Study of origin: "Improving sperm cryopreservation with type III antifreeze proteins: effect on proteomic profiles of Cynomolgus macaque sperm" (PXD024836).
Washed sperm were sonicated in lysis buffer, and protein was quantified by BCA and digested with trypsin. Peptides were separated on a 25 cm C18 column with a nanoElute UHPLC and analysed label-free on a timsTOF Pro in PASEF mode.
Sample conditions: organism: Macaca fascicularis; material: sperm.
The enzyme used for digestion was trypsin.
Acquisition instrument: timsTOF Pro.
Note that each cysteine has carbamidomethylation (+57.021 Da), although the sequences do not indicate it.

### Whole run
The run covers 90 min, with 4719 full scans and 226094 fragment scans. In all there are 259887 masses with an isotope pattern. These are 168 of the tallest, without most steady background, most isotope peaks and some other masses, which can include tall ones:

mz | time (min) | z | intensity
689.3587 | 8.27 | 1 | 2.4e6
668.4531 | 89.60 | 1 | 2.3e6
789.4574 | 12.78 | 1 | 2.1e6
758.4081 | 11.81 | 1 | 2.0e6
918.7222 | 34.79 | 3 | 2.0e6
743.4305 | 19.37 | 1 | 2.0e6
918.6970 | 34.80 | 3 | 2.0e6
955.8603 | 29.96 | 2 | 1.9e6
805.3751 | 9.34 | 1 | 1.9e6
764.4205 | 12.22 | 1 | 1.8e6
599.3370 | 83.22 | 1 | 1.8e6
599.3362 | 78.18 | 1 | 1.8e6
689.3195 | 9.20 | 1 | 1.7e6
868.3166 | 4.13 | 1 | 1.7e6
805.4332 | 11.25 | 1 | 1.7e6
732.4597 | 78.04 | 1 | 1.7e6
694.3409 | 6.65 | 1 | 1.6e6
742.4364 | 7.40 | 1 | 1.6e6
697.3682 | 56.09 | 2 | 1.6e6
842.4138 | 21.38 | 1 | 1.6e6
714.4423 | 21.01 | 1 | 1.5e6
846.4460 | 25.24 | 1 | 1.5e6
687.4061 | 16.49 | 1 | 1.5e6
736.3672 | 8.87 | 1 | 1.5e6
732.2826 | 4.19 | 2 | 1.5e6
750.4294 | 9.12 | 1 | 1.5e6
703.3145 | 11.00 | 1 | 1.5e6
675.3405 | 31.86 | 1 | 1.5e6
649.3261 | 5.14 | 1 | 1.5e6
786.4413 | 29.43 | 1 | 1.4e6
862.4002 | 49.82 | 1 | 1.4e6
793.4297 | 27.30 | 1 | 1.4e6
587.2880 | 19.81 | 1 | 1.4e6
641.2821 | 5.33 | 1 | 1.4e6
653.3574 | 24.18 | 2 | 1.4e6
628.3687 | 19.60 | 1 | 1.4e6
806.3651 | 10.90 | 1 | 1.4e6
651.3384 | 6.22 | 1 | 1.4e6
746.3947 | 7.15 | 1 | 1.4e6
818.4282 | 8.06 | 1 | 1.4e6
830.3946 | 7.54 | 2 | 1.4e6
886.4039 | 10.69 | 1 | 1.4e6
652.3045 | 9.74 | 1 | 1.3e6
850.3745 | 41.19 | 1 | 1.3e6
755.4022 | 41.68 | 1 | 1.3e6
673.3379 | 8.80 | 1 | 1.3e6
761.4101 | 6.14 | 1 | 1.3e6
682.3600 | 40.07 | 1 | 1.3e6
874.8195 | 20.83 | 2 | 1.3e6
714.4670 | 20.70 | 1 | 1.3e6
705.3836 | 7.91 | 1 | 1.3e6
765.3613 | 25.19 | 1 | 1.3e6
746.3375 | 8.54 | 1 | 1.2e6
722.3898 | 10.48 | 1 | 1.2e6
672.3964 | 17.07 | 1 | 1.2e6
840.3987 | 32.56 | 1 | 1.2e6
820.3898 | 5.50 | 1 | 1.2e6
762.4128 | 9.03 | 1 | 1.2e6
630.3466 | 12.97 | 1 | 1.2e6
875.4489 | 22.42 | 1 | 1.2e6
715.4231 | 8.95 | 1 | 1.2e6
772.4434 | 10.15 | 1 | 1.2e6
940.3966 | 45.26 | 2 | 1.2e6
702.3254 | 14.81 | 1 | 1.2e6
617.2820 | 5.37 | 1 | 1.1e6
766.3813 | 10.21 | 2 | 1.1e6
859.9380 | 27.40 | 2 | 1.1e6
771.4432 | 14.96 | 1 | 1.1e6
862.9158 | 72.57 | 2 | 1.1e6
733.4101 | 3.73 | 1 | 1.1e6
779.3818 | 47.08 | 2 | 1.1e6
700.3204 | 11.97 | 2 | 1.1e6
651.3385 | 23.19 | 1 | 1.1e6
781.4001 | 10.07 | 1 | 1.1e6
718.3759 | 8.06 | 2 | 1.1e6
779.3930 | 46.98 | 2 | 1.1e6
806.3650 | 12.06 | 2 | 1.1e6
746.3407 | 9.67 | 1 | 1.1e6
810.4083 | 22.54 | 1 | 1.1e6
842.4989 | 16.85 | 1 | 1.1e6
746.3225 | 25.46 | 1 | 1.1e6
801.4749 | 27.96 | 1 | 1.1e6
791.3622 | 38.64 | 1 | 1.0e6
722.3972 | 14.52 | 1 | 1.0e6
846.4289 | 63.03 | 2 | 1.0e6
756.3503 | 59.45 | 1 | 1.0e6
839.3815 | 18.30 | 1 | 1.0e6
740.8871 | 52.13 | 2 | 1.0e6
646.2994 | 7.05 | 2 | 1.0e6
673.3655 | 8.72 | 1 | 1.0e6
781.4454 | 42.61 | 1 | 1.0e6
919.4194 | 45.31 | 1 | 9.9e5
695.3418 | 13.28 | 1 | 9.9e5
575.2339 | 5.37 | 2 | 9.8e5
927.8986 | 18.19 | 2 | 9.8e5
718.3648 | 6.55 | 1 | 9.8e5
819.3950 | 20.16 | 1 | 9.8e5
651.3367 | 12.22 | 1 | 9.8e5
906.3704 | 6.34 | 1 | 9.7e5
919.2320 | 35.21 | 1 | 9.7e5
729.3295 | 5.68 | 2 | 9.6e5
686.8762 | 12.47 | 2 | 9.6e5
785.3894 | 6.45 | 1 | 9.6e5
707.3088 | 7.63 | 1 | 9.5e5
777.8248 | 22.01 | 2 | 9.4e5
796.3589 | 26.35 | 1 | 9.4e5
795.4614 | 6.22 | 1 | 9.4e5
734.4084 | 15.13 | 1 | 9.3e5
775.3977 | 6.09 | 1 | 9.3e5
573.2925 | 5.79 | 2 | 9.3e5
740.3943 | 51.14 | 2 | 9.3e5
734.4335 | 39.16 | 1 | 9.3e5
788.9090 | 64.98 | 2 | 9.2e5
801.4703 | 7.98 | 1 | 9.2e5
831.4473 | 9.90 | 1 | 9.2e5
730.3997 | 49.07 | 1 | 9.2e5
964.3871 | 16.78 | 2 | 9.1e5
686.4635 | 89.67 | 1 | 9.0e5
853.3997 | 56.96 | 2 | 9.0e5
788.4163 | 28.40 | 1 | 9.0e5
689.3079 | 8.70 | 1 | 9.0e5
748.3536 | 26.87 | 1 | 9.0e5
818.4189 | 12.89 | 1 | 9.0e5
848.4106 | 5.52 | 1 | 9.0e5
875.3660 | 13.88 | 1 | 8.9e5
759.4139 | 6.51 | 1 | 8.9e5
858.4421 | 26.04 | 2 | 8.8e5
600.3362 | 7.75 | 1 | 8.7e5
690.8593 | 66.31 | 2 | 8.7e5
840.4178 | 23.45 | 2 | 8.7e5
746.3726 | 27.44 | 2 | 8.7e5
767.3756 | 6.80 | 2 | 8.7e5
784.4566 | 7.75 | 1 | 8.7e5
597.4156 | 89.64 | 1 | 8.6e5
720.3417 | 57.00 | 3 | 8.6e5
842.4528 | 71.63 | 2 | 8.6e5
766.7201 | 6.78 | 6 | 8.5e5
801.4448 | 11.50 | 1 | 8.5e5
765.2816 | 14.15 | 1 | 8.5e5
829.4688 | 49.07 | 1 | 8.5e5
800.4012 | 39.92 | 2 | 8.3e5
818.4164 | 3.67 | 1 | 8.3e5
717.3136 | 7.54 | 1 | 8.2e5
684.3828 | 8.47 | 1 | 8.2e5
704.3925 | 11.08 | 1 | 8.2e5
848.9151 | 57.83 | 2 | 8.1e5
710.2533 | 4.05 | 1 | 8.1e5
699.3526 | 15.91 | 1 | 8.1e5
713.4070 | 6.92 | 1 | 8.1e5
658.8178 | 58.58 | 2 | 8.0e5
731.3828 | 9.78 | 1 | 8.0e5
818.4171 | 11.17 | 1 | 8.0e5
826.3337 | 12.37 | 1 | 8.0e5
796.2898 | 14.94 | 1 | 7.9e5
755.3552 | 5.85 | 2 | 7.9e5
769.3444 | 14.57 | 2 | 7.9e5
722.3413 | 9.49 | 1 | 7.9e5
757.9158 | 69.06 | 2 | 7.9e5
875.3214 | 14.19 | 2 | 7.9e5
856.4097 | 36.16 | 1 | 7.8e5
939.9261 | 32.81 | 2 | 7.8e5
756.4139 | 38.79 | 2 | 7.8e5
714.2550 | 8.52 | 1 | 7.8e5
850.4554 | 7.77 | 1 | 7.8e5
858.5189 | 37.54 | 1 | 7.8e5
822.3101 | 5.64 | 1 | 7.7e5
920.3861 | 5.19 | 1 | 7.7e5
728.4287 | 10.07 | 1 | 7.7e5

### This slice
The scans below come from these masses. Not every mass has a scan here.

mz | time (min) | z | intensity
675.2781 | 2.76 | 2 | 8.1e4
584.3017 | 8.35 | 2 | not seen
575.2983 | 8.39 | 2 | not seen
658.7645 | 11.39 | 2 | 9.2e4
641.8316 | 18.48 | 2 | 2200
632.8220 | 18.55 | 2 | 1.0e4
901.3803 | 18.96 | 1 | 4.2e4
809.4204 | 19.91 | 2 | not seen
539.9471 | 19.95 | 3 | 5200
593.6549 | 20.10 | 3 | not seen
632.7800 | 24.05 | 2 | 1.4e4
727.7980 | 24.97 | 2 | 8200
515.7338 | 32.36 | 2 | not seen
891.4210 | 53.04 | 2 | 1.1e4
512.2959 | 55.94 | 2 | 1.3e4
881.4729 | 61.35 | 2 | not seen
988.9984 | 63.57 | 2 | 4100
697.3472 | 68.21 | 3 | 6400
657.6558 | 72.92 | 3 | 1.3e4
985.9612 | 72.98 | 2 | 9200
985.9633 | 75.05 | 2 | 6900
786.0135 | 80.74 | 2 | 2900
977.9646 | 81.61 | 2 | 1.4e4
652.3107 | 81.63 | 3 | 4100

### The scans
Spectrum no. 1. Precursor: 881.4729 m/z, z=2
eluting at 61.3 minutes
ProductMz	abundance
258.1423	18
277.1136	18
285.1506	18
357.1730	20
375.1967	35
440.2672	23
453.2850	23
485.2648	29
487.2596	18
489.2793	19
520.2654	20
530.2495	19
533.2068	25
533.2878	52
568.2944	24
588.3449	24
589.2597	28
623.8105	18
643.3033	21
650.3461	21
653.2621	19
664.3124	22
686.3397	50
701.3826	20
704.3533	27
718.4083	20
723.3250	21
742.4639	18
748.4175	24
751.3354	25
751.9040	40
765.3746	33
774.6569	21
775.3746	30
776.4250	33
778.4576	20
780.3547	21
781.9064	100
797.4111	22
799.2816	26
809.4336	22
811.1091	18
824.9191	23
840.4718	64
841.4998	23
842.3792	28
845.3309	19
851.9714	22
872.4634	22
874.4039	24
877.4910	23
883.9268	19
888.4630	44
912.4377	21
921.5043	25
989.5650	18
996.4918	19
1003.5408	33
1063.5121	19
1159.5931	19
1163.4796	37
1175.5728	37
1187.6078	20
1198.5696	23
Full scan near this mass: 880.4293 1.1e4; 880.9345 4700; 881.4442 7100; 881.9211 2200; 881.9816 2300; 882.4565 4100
Fragment assignments: none made
Assignment: not identified

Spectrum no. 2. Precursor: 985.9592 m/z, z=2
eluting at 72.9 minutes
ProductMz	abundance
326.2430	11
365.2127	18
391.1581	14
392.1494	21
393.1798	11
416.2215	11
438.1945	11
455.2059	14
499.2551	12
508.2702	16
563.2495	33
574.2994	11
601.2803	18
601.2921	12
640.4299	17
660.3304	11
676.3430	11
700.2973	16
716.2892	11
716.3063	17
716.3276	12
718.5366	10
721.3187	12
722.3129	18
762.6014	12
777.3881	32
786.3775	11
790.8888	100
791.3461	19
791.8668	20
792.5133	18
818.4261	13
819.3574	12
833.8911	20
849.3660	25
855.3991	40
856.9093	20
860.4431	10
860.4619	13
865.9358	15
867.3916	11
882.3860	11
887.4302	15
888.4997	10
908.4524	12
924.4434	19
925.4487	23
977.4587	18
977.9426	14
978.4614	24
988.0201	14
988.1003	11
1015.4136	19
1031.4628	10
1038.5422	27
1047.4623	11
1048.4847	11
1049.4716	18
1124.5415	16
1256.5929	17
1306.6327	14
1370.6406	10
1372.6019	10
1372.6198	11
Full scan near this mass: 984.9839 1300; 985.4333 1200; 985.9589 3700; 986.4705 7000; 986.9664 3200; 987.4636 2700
Fragment assignments: 391.1581 -> b3, 416.2215 -> y4, 499.2551 -> y5-CH4SO, 563.2495 -> y5, 601.2921 -> b5, 676.3430 -> y6, 716.3276 -> b6, 777.3881 -> y7, 790.8888 -> y14(2+), 855.3991 -> y15(2+), 924.4434 -> y8, 977.4587 -> prec-NH3(2+), 1047.4623 -> b9, 1306.6327 -> y12-CH4SO, 1370.6406 -> y12
Assignment: FNEPLDMSLFTLM(+15.99)GSPR - almost certain

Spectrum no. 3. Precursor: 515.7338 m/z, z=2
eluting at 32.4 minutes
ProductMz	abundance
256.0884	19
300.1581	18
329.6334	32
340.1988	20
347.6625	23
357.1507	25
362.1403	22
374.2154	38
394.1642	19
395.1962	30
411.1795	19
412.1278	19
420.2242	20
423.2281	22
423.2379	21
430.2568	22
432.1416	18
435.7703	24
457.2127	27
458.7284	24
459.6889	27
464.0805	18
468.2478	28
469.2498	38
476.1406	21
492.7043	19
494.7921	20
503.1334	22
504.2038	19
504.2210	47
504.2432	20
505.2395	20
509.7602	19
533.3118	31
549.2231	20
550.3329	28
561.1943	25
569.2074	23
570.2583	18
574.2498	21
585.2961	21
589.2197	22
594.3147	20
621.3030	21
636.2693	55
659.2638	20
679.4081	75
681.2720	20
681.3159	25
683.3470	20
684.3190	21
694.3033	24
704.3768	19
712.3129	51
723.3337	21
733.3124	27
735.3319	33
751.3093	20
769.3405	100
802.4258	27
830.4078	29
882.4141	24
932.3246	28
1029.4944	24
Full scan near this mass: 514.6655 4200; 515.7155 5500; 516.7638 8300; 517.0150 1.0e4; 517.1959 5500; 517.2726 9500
Fragment assignments: 395.1962 -> b4, 505.2395 -> y5, 636.2693 -> y6, 694.3033 -> b7-H2O, 712.3129 -> b7, 735.3319 -> y7
Assignment: GTHVMEGSGR - about even

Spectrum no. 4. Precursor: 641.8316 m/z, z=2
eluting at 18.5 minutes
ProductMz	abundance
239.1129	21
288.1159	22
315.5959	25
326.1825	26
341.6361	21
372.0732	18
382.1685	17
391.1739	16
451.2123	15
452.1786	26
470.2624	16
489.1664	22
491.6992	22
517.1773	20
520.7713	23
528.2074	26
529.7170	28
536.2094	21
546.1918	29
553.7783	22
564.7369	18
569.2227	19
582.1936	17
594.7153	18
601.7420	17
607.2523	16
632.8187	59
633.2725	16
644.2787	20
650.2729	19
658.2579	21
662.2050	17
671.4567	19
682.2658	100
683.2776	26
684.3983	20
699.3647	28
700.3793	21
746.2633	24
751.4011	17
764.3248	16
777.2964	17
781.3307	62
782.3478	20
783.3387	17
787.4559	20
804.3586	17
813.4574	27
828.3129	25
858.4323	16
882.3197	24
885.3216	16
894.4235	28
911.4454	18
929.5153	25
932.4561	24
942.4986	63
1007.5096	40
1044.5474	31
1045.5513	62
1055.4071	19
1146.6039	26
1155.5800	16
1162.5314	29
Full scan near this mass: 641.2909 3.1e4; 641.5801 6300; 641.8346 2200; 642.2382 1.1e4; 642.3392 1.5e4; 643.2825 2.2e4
Fragment assignments: 239.1129 -> b2, 288.1159 -> internal TDA, 341.6361 -> b7(2+), 382.1685 -> b8-H2O(2+), 391.1739 -> b8(2+), 632.8187 -> prec-H2O(2+), 682.2658 -> b7, 781.3307 -> b8, 787.4559 -> y7, 894.4235 -> b9, 929.5153 -> y9, 1007.5096 -> b10, 1044.5474 -> y10
Assignment: HTDAAADVLLEK - almost certain

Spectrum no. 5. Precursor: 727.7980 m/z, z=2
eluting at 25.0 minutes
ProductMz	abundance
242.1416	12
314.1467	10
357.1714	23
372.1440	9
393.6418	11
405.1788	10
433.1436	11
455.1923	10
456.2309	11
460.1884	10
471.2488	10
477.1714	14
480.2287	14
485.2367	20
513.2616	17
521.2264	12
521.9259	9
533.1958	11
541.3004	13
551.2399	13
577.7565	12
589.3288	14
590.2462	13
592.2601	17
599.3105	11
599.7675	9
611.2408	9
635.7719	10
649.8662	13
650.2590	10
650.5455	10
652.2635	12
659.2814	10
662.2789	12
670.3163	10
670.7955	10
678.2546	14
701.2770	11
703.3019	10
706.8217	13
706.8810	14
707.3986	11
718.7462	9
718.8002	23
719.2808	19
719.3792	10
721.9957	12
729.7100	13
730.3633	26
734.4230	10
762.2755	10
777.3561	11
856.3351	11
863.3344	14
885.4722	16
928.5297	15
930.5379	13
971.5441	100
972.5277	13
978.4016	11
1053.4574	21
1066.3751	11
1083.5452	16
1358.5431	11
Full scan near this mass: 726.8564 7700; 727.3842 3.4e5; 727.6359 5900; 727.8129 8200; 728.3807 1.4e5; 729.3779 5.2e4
Fragment assignments: 650.2590 -> a6, 678.2546 -> b6, 703.3019 -> y6-NH3, 718.8002 -> prec-H2O(2+), 777.3561 -> y7, 863.3344 -> b8, 1053.4574 -> y9
Assignment: PSGCEFGQADMQK - more likely than not

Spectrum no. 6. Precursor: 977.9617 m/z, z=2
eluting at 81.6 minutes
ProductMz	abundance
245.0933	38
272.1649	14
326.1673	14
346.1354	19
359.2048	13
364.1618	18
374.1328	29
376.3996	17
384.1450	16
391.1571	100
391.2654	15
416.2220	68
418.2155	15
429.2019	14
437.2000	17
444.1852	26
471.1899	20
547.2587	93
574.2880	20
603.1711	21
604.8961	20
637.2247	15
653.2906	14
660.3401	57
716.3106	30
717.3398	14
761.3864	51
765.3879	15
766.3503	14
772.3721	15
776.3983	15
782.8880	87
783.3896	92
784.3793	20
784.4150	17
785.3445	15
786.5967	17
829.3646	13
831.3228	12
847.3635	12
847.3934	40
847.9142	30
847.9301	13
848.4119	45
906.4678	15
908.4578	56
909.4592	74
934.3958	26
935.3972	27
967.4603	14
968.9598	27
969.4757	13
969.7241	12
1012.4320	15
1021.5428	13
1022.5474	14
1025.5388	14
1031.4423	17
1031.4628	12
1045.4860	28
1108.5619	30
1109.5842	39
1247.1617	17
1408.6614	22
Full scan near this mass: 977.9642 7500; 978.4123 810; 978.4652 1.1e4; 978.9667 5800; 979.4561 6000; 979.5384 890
Against scan 2, the neutral mass is about 16.00 Da lighter. The peaks in common include scan 2's b3, b6 and y4. Moved by the same mass, divided by the ion's charge: that scan's y5 to 547.2587, y6 to 660.3401, y7 to 761.3864, y8 to 908.4578, y14(2+) to 782.8880.
Fragment assignments: 245.0933 -> b2-NH3, 272.1649 -> y2, 326.1673 -> internal PLD, 359.2048 -> y3, 374.1328 -> b3-NH3, 391.1571 -> b3, 416.2220 -> y4, 471.1899 -> b4-NH3, 547.2587 -> y5, 660.3401 -> y6, 716.3106 -> b6, 761.3864 -> y7, 782.8880 -> y14(2+), 783.3896 -> y14(2+)+i, 829.3646 -> b7-H2O, 847.3635 -> b7, 847.3934 -> y15(2+), 908.4578 -> y8, 934.3958 -> b8, 935.3972 -> b8+i, 968.9598 -> prec-H2O(2+), 1021.5428 -> y9, 1022.5474 -> y9+i, 1108.5619 -> y10, 1408.6614 -> b12
Assignment: FNEPLDMSLFTLMGSPR - almost certain

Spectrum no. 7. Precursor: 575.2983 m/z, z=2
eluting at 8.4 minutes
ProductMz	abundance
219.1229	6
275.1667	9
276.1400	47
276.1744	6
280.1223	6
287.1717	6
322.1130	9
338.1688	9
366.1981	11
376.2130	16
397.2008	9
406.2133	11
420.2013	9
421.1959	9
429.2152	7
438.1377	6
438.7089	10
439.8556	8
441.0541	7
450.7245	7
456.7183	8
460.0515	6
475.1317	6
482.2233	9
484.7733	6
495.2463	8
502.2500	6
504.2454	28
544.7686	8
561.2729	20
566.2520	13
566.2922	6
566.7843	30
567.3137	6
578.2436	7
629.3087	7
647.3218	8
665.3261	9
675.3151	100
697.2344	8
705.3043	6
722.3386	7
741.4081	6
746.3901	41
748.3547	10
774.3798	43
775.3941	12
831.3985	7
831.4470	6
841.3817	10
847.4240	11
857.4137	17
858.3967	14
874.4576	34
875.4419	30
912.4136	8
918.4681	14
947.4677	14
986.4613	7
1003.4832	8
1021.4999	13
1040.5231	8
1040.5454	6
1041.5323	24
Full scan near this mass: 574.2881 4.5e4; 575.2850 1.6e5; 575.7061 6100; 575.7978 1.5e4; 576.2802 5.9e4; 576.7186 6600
Fragment assignments: none made
Assignment: none found

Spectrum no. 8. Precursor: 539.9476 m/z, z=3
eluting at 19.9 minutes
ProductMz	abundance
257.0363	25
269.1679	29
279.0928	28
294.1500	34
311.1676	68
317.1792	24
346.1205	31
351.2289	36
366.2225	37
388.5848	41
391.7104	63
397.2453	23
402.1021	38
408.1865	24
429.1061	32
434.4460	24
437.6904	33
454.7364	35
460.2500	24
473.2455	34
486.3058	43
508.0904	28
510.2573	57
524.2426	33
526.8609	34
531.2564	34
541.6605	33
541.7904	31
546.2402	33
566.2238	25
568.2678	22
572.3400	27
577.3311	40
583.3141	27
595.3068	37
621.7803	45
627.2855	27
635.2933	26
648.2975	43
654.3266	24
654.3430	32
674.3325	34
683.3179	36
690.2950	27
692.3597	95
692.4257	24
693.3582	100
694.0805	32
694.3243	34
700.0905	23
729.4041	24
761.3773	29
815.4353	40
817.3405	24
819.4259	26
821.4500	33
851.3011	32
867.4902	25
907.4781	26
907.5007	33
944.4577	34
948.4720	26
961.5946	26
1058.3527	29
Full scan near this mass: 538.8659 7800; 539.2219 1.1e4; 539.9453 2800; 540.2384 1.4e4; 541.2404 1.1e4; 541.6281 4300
Fragment assignments: 311.1676 -> b3, 595.3068 -> y5, 654.3430 -> y12(2+), 692.3597 -> y6, 693.3582 -> b7-H2O, 907.4781 -> y8
Assignment: PNVVEATSKPGLYDK - about even

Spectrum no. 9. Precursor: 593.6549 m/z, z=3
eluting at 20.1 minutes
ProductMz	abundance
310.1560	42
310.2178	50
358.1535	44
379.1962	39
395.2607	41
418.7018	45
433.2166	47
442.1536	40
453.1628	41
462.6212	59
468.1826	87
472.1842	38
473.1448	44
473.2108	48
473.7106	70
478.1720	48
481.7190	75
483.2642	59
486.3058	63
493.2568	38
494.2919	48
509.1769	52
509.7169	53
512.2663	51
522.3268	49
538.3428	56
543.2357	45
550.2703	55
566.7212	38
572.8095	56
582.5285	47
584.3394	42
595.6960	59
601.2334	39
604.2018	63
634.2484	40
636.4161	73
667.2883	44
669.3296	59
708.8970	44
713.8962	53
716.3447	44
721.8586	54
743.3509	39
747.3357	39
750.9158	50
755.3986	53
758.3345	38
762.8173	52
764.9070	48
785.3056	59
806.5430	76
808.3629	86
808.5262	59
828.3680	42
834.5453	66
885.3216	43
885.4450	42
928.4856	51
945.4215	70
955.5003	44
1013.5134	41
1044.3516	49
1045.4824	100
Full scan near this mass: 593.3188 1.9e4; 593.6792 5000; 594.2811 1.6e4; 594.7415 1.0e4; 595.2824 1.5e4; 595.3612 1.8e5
Fragment assignments: 473.2108 -> y9(2+), 486.3058 -> b9(2+), 493.2568 -> y5, 636.4161 -> b6, 713.8962 -> b14-H2O(2+), 755.3986 -> y15(2+), 764.9070 -> b15-NH3(2+), 808.3629 -> y8, 834.5453 -> b8, 945.4215 -> y9
Assignment: LRPGLVVVHAEDGTTSK - about even

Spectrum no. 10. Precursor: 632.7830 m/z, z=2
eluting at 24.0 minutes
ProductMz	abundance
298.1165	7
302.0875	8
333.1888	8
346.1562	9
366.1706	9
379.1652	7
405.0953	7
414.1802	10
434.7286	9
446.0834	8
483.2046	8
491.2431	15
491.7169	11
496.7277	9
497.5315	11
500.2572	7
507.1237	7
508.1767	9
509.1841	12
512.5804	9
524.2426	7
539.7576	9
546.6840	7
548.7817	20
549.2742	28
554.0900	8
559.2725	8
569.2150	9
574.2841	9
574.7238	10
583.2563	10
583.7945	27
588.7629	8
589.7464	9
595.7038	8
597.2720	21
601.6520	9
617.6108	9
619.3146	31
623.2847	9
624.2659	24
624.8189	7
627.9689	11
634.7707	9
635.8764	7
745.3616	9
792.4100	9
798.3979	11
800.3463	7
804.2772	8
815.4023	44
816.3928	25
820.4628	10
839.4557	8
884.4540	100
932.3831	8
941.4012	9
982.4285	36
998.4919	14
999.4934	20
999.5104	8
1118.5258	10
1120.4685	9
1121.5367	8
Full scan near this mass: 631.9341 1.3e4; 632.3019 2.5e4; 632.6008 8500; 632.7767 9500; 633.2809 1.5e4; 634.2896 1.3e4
Fragment assignments: 333.1888 -> y2, 483.2046 -> y8-NH3(2+), 491.7169 -> y8(2+), 583.7945 -> prec-H3PO4(2+), 588.7629 -> y10-NH3(2+), 597.2720 -> y10(2+), 619.3146 -> y5, 624.2659 -> prec-NH3(2+), 884.4540 -> y8-H3PO4, 932.3831 -> b9, 982.4285 -> y8, 998.4919 -> y9-H3PO4
Assignment: APNPS(+79.97)VSQAWK - highly likely

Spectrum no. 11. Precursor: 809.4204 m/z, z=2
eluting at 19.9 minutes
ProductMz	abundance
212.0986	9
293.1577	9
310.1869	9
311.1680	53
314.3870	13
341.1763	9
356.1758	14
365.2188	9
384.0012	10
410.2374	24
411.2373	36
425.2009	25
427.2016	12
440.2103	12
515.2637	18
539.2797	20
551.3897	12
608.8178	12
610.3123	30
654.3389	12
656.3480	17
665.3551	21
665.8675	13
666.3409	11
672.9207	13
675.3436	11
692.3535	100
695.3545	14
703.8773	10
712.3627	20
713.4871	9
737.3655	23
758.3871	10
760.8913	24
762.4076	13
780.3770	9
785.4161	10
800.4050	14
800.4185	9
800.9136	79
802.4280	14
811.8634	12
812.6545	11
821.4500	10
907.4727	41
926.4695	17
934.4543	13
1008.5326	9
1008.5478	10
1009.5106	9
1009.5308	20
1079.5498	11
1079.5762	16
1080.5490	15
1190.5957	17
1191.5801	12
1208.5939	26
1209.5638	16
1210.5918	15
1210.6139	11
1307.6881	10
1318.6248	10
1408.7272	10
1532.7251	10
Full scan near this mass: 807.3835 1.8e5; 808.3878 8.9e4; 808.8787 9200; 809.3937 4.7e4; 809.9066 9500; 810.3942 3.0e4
Fragment assignments: 212.0986 -> b2, 293.1577 -> b3-H2O, 311.1680 -> b3, 410.2374 -> b4, 425.2009 -> y3, 539.2797 -> b5, 610.3123 -> b6, 654.3389 -> y12(2+), 675.3436 -> y6-NH3, 692.3535 -> y6, 695.3545 -> y13-NH3(2+), 703.8773 -> y13(2+), 760.8913 -> y14(2+), 780.3770 -> b8-H2O, 800.4185 -> prec-H2O(2+), 800.9136 -> prec-NH3(2+), 802.4280 -> y7-H2O, 907.4727 -> y8, 926.4695 -> b9, 1008.5326 -> y9, 1079.5762 -> y10, 1080.5490 -> b11, 1190.5957 -> y11-H2O, 1191.5801 -> y11-NH3, 1208.5939 -> y11, 1307.6881 -> y12
Assignment: PNVVEATSKPGLYDK - almost certain

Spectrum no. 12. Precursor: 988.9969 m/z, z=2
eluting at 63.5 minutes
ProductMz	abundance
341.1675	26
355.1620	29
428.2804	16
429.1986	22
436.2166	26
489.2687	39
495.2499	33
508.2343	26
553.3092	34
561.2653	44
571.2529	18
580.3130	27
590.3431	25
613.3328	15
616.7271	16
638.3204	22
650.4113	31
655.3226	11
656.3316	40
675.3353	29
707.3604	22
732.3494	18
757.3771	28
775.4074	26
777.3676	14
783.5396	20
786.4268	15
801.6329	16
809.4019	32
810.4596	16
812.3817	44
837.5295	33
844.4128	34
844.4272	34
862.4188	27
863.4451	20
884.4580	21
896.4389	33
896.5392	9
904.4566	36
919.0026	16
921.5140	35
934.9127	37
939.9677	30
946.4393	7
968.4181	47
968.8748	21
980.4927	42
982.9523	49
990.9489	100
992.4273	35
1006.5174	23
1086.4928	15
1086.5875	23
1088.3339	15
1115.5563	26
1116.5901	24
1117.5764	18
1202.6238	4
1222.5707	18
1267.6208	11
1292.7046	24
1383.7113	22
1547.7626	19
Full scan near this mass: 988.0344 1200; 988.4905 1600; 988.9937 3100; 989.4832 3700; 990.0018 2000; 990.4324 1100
Fragment assignments: 489.2687 -> y4, 561.2653 -> b6, 656.3316 -> b7-H2O, 757.3771 -> b8-H2O, 775.4074 -> b8, 809.4019 -> y15-NH3(2+), 844.4272 -> b9-H2O, 862.4188 -> b9, 980.4927 -> prec-NH3(2+), 1115.5563 -> y10, 1202.6238 -> y11, 1547.7626 -> y14
Assignment: LGTASMLTSPDGPFINLSR - highly likely

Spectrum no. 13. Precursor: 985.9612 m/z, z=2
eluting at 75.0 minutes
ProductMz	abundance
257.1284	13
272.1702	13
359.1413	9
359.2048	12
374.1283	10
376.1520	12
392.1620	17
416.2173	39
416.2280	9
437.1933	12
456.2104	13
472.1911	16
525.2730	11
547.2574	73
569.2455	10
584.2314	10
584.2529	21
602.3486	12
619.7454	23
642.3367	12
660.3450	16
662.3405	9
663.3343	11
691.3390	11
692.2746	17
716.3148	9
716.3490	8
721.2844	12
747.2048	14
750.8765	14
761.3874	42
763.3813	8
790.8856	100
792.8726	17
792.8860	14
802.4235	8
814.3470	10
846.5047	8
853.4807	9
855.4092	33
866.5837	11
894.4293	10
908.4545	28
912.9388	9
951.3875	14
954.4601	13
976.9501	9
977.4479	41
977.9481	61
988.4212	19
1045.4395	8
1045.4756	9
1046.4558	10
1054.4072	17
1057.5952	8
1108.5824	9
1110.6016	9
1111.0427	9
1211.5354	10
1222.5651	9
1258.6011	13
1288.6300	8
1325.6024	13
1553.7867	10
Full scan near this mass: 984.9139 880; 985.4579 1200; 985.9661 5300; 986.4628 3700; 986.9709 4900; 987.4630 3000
The same precursor as scan 2, but 2 min later. A modification may sit on another residue here, which would move the fragments between the two sites. Shared peaks include scan 2's b6, y4, y14(2+) and y15(2+).
Fragment assignments: 272.1702 -> y2, 359.2048 -> y3, 374.1283 -> b3-NH3, 376.1520 -> internal LDM(+15.99), 416.2280 -> y4, 547.2574 -> y5, 642.3367 -> y6-H2O, 660.3450 -> y6, 716.3148 -> b6, 761.3874 -> y7, 790.8856 -> y14(2+), 855.4092 -> y15(2+), 908.4545 -> y8, 976.9501 -> prec-H2O(2+), 977.4479 -> prec-NH3(2+), 977.9481 -> prec-NH3(2+)+i, 1045.4756 -> b9-H2O, 1046.4558 -> b9-NH3, 1108.5824 -> y10
Assignment: FNEPLDM(+15.99)SLFTLMGSPR - almost certain

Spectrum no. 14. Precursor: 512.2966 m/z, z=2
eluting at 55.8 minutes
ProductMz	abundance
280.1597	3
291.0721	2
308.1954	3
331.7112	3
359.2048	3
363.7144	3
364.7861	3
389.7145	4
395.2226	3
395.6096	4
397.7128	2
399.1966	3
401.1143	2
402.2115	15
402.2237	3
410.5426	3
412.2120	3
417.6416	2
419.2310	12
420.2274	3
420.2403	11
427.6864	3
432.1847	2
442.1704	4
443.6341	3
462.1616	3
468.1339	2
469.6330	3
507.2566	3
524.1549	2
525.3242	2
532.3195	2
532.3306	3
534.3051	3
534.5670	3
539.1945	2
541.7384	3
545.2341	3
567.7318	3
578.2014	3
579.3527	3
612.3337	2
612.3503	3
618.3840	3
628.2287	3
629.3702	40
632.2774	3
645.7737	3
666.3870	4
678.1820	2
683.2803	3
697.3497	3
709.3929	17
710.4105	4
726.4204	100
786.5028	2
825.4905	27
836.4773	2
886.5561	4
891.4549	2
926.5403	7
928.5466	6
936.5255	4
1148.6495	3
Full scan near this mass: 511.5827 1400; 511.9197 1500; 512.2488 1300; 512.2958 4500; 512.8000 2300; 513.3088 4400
Fragment assignments: 280.1597 -> b3-H2O, 308.1954 -> internal PPL, 363.7144 -> y6(2+), 395.2226 -> b4, 402.2115 -> y3-NH3, 419.2310 -> y3, 532.3195 -> y4, 612.3503 -> y5-NH3, 629.3702 -> y5, 709.3929 -> y6-NH3, 726.4204 -> y6, 825.4905 -> y7, 926.5403 -> y8
Assignment: PTVPPLPFR - almost certain

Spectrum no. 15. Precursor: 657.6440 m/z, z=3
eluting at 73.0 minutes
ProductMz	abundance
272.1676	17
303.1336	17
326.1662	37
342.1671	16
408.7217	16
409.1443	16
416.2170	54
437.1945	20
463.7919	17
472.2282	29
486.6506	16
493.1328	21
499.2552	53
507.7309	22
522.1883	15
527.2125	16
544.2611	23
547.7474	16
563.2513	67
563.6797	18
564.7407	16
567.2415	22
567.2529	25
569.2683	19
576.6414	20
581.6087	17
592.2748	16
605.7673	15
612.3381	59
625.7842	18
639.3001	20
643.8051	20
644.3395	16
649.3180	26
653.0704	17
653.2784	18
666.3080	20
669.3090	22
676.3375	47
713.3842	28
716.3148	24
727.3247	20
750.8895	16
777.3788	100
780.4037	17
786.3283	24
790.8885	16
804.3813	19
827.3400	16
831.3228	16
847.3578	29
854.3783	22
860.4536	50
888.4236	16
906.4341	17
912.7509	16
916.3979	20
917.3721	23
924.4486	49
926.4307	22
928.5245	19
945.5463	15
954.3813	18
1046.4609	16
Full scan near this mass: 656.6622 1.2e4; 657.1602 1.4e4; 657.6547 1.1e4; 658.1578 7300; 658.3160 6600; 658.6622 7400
Same neutral mass as scan 13, in a different charge state, but 2 min earlier. A modification may sit on another residue here, which would move the fragments between the two sites. The peaks in common include scan 13's b6, y2, y4 and y14(2+).
Fragment assignments: 272.1676 -> y2, 326.1662 -> internal PLD, 342.1671 -> y3-NH3, 416.2170 -> y4, 499.2552 -> y5-CH4SO, 563.2513 -> y5, 612.3381 -> y6-CH4SO, 676.3375 -> y6, 713.3842 -> y7-CH4SO, 716.3148 -> b6, 777.3788 -> y7, 790.8885 -> y14(2+), 847.3578 -> b7, 860.4536 -> y8-CH4SO, 906.4341 -> y8-H2O, 917.3721 -> b8-NH3, 924.4486 -> y8
Assignment: FNEPLDMSLFTLM(+15.99)GSPR - almost certain

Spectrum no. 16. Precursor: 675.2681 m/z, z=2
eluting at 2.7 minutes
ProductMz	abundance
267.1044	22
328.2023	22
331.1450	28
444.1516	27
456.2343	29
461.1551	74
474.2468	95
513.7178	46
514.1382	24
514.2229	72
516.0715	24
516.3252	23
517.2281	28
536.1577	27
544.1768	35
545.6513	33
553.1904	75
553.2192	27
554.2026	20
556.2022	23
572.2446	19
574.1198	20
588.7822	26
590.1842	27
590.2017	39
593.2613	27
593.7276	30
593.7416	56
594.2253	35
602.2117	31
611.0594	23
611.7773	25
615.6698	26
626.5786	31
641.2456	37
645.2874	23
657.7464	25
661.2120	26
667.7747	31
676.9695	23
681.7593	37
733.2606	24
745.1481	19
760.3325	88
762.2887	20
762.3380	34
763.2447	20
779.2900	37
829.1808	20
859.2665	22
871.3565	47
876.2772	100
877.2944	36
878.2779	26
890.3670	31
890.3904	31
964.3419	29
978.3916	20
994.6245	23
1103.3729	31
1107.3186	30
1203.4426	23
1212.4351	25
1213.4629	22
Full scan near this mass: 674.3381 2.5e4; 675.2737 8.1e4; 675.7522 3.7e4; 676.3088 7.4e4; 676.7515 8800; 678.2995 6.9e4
Fragment assignments: 456.2343 -> y4-H2O, 461.1551 -> b3, 474.2468 -> y4, 513.7178 -> y9(2+), 572.2446 -> y5-NH3, 590.2017 -> b4, 593.7416 -> y10(2+), 602.2117 -> b10(2+), 760.3325 -> y7, 871.3565 -> y8-H2O, 876.2772 -> b7
Assignment: YCHEGNDPETK - almost certain

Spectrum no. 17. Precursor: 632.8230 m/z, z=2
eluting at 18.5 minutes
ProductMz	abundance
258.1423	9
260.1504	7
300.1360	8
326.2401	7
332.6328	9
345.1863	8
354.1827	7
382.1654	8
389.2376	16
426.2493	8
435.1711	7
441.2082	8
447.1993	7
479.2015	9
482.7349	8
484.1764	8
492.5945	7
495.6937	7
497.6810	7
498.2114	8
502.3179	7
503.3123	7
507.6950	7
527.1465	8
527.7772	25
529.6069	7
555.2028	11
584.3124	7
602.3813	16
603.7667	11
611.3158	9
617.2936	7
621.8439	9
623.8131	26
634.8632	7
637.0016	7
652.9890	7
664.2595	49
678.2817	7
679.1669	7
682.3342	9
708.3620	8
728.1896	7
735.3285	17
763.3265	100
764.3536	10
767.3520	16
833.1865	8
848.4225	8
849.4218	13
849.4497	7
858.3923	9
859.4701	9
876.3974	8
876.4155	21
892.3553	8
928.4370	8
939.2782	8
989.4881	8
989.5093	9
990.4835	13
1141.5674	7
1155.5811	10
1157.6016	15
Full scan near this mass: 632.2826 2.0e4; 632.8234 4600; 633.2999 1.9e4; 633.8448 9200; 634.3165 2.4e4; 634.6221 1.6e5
Fragment assignments: none made
Assignment: unassigned

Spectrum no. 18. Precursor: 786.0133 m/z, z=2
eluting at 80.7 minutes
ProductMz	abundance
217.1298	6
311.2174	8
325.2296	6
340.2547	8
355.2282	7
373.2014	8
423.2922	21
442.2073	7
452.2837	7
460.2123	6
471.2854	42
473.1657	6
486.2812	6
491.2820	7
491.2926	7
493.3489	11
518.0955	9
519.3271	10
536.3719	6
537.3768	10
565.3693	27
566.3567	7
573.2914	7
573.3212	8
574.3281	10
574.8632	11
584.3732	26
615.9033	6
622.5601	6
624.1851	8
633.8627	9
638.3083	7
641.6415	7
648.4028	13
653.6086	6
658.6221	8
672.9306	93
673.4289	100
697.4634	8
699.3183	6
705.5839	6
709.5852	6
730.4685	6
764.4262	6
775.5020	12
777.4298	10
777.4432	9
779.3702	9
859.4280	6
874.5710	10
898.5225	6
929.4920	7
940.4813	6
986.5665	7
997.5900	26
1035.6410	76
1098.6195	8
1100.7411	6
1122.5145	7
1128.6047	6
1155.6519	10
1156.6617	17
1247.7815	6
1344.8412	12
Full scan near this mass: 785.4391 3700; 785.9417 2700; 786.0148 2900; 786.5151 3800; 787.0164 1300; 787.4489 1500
Fragment assignments: 340.2547 -> internal LII, 355.2282 -> internal QLI, 423.2922 -> b4, 452.2837 -> internal LPQL, 471.2854 -> y4, 536.3719 -> b5, 565.3693 -> internal PQLII, 566.3567 -> y10-NH3(2+), 574.8632 -> y10(2+), 584.3732 -> y5, 615.9033 -> y11-NH3(2+), 648.4028 -> internal PVLPQL, 672.9306 -> y12(2+), 673.4289 -> y12(2+)+i, 697.4634 -> y6, 874.5710 -> b8, 1035.6410 -> y9, 1100.7411 -> b10, 1247.7815 -> y11, 1344.8412 -> y12
Assignment: ILPVLPQLIIPIKN - about even; else ILPVIPQLIIPIKN - about even
The sequence fits with Ile and with Leu.

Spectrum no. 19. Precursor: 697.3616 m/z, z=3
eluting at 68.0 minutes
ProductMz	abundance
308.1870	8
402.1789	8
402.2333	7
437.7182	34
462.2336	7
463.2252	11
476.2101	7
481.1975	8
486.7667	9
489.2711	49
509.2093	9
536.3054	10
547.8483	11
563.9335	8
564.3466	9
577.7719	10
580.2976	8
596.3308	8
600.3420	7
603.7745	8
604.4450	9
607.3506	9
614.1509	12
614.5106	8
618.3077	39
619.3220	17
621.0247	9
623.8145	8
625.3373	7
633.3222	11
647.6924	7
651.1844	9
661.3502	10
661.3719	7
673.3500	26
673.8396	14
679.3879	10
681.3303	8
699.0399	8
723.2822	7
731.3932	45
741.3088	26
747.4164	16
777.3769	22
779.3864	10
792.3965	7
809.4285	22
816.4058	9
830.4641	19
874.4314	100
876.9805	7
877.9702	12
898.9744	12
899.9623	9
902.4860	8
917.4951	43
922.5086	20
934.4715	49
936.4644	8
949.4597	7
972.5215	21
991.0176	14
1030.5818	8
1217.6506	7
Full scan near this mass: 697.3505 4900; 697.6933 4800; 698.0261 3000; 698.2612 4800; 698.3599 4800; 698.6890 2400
Fragment assignments: 437.7182 -> y8(2+), 462.2336 -> y4-NH3, 486.7667 -> b8(2+), 564.3466 -> internal PPLQK, 777.3769 -> y7, 874.4314 -> y8, 876.9805 -> y16(2+), 972.5215 -> b8
Assignment: (+43.01)-FFPPLQKAMLPPNSFQGK - less likely; else FFPPLQK(+43.01)AMLPPNSFQGK - less likely
The site of the modification is ambiguous.

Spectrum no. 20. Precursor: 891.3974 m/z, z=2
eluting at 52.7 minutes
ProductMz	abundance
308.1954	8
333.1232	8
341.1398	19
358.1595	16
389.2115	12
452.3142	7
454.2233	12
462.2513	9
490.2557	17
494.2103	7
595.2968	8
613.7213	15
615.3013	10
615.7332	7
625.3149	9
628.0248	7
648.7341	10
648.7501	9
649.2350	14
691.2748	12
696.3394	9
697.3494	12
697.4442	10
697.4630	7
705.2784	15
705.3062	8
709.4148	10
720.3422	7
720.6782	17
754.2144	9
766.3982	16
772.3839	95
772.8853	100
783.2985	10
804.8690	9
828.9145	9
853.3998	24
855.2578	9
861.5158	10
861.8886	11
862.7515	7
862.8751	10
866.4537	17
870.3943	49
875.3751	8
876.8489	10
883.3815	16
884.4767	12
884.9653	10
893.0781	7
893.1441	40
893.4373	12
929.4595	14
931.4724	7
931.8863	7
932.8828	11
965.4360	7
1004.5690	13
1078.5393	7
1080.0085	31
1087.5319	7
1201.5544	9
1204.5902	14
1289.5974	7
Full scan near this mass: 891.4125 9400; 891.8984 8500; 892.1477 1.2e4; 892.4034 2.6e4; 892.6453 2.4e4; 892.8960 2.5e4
Fragment assignments: 462.2513 -> y4, 494.2103 -> b4, 625.3149 -> y5, 696.3394 -> y6, 862.8751 -> y15(2+), 866.4537 -> y8, 1201.5544 -> y11
Assignment: GCYLSDGYGLAYDLSK - more likely than not

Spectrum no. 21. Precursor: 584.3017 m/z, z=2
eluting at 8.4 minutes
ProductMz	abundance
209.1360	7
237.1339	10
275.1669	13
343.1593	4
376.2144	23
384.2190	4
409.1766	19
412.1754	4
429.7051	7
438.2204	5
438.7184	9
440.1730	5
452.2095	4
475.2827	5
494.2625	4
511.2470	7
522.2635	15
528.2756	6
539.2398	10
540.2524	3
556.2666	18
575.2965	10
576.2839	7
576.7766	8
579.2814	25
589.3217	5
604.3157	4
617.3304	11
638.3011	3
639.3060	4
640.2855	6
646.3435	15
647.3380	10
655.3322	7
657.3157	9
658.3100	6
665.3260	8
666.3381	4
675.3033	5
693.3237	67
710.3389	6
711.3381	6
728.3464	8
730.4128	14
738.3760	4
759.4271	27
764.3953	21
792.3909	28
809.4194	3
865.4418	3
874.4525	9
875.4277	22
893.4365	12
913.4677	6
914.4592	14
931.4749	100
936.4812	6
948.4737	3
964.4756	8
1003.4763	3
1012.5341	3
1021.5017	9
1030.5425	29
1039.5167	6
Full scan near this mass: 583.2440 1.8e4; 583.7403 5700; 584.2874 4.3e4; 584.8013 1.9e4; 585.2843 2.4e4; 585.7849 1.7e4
Fragment assignments: 209.1360 -> a2, 237.1339 -> b2, 275.1669 -> y3, 343.1593 -> internal GDLG, 376.2144 -> y4, 384.2190 -> internal LGNV, 409.1766 -> b4, 438.2204 -> b9-H2O(2+), 475.2827 -> y5, 494.2625 -> a5, 511.2470 -> b11(2+), 522.2635 -> b5, 575.2965 -> prec-H2O(2+), 579.2814 -> b6, 589.3217 -> y6, 646.3435 -> y7, 665.3260 -> a7, 693.3237 -> b7, 759.4271 -> y8, 764.3953 -> a8, 792.3909 -> b8, 865.4418 -> a9, 874.4525 -> y9, 875.4277 -> b9-H2O, 893.4365 -> b9, 913.4677 -> y10-H2O, 931.4749 -> y10, 936.4812 -> a10, 964.4756 -> b10, 1003.4763 -> b11-H2O, 1012.5341 -> y11-H2O, 1021.5017 -> b11, 1030.5425 -> y11
Assignment: HVGDLGNVTAGK - almost certain

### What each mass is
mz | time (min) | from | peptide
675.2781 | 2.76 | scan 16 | YCHEGNDPETK
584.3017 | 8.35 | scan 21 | HVGDLGNVTAGK
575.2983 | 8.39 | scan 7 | not assigned
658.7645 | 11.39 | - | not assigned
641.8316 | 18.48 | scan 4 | HTDAAADVLLEK
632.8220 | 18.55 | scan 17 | not assigned
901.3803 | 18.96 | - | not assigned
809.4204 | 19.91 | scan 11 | PNVVEATSKPGLYDK
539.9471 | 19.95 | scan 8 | PNVVEATSKPGLYDK (uncertain)
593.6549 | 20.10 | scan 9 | LRPGLVVVHAEDGTTSK (uncertain)
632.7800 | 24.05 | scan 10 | APNPS(+79.97)VSQAWK
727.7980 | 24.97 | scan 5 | PSGCEFGQADMQK (uncertain)
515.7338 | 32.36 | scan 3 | GTHVMEGSGR (only a guess)
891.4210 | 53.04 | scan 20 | GCYLSDGYGLAYDLSK (uncertain)
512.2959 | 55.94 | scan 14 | PTVPPLPFR
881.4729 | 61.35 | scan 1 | not assigned
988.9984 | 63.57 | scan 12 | LGTASMLTSPDGPFINLSR
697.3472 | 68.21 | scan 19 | (+43.01)-FFPPLQKAMLPPNSFQGK (only a guess)
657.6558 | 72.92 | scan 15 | FNEPLDMSLFTLM(+15.99)GSPR
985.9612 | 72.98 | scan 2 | FNEPLDMSLFTLM(+15.99)GSPR
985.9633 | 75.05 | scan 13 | FNEPLDM(+15.99)SLFTLMGSPR
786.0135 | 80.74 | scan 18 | ILPVLPQLIIPIKN (I or L uncertain)
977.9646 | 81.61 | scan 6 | FNEPLDMSLFTLMGSPR
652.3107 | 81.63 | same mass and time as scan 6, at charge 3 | FNEPLDMSLFTLMGSPR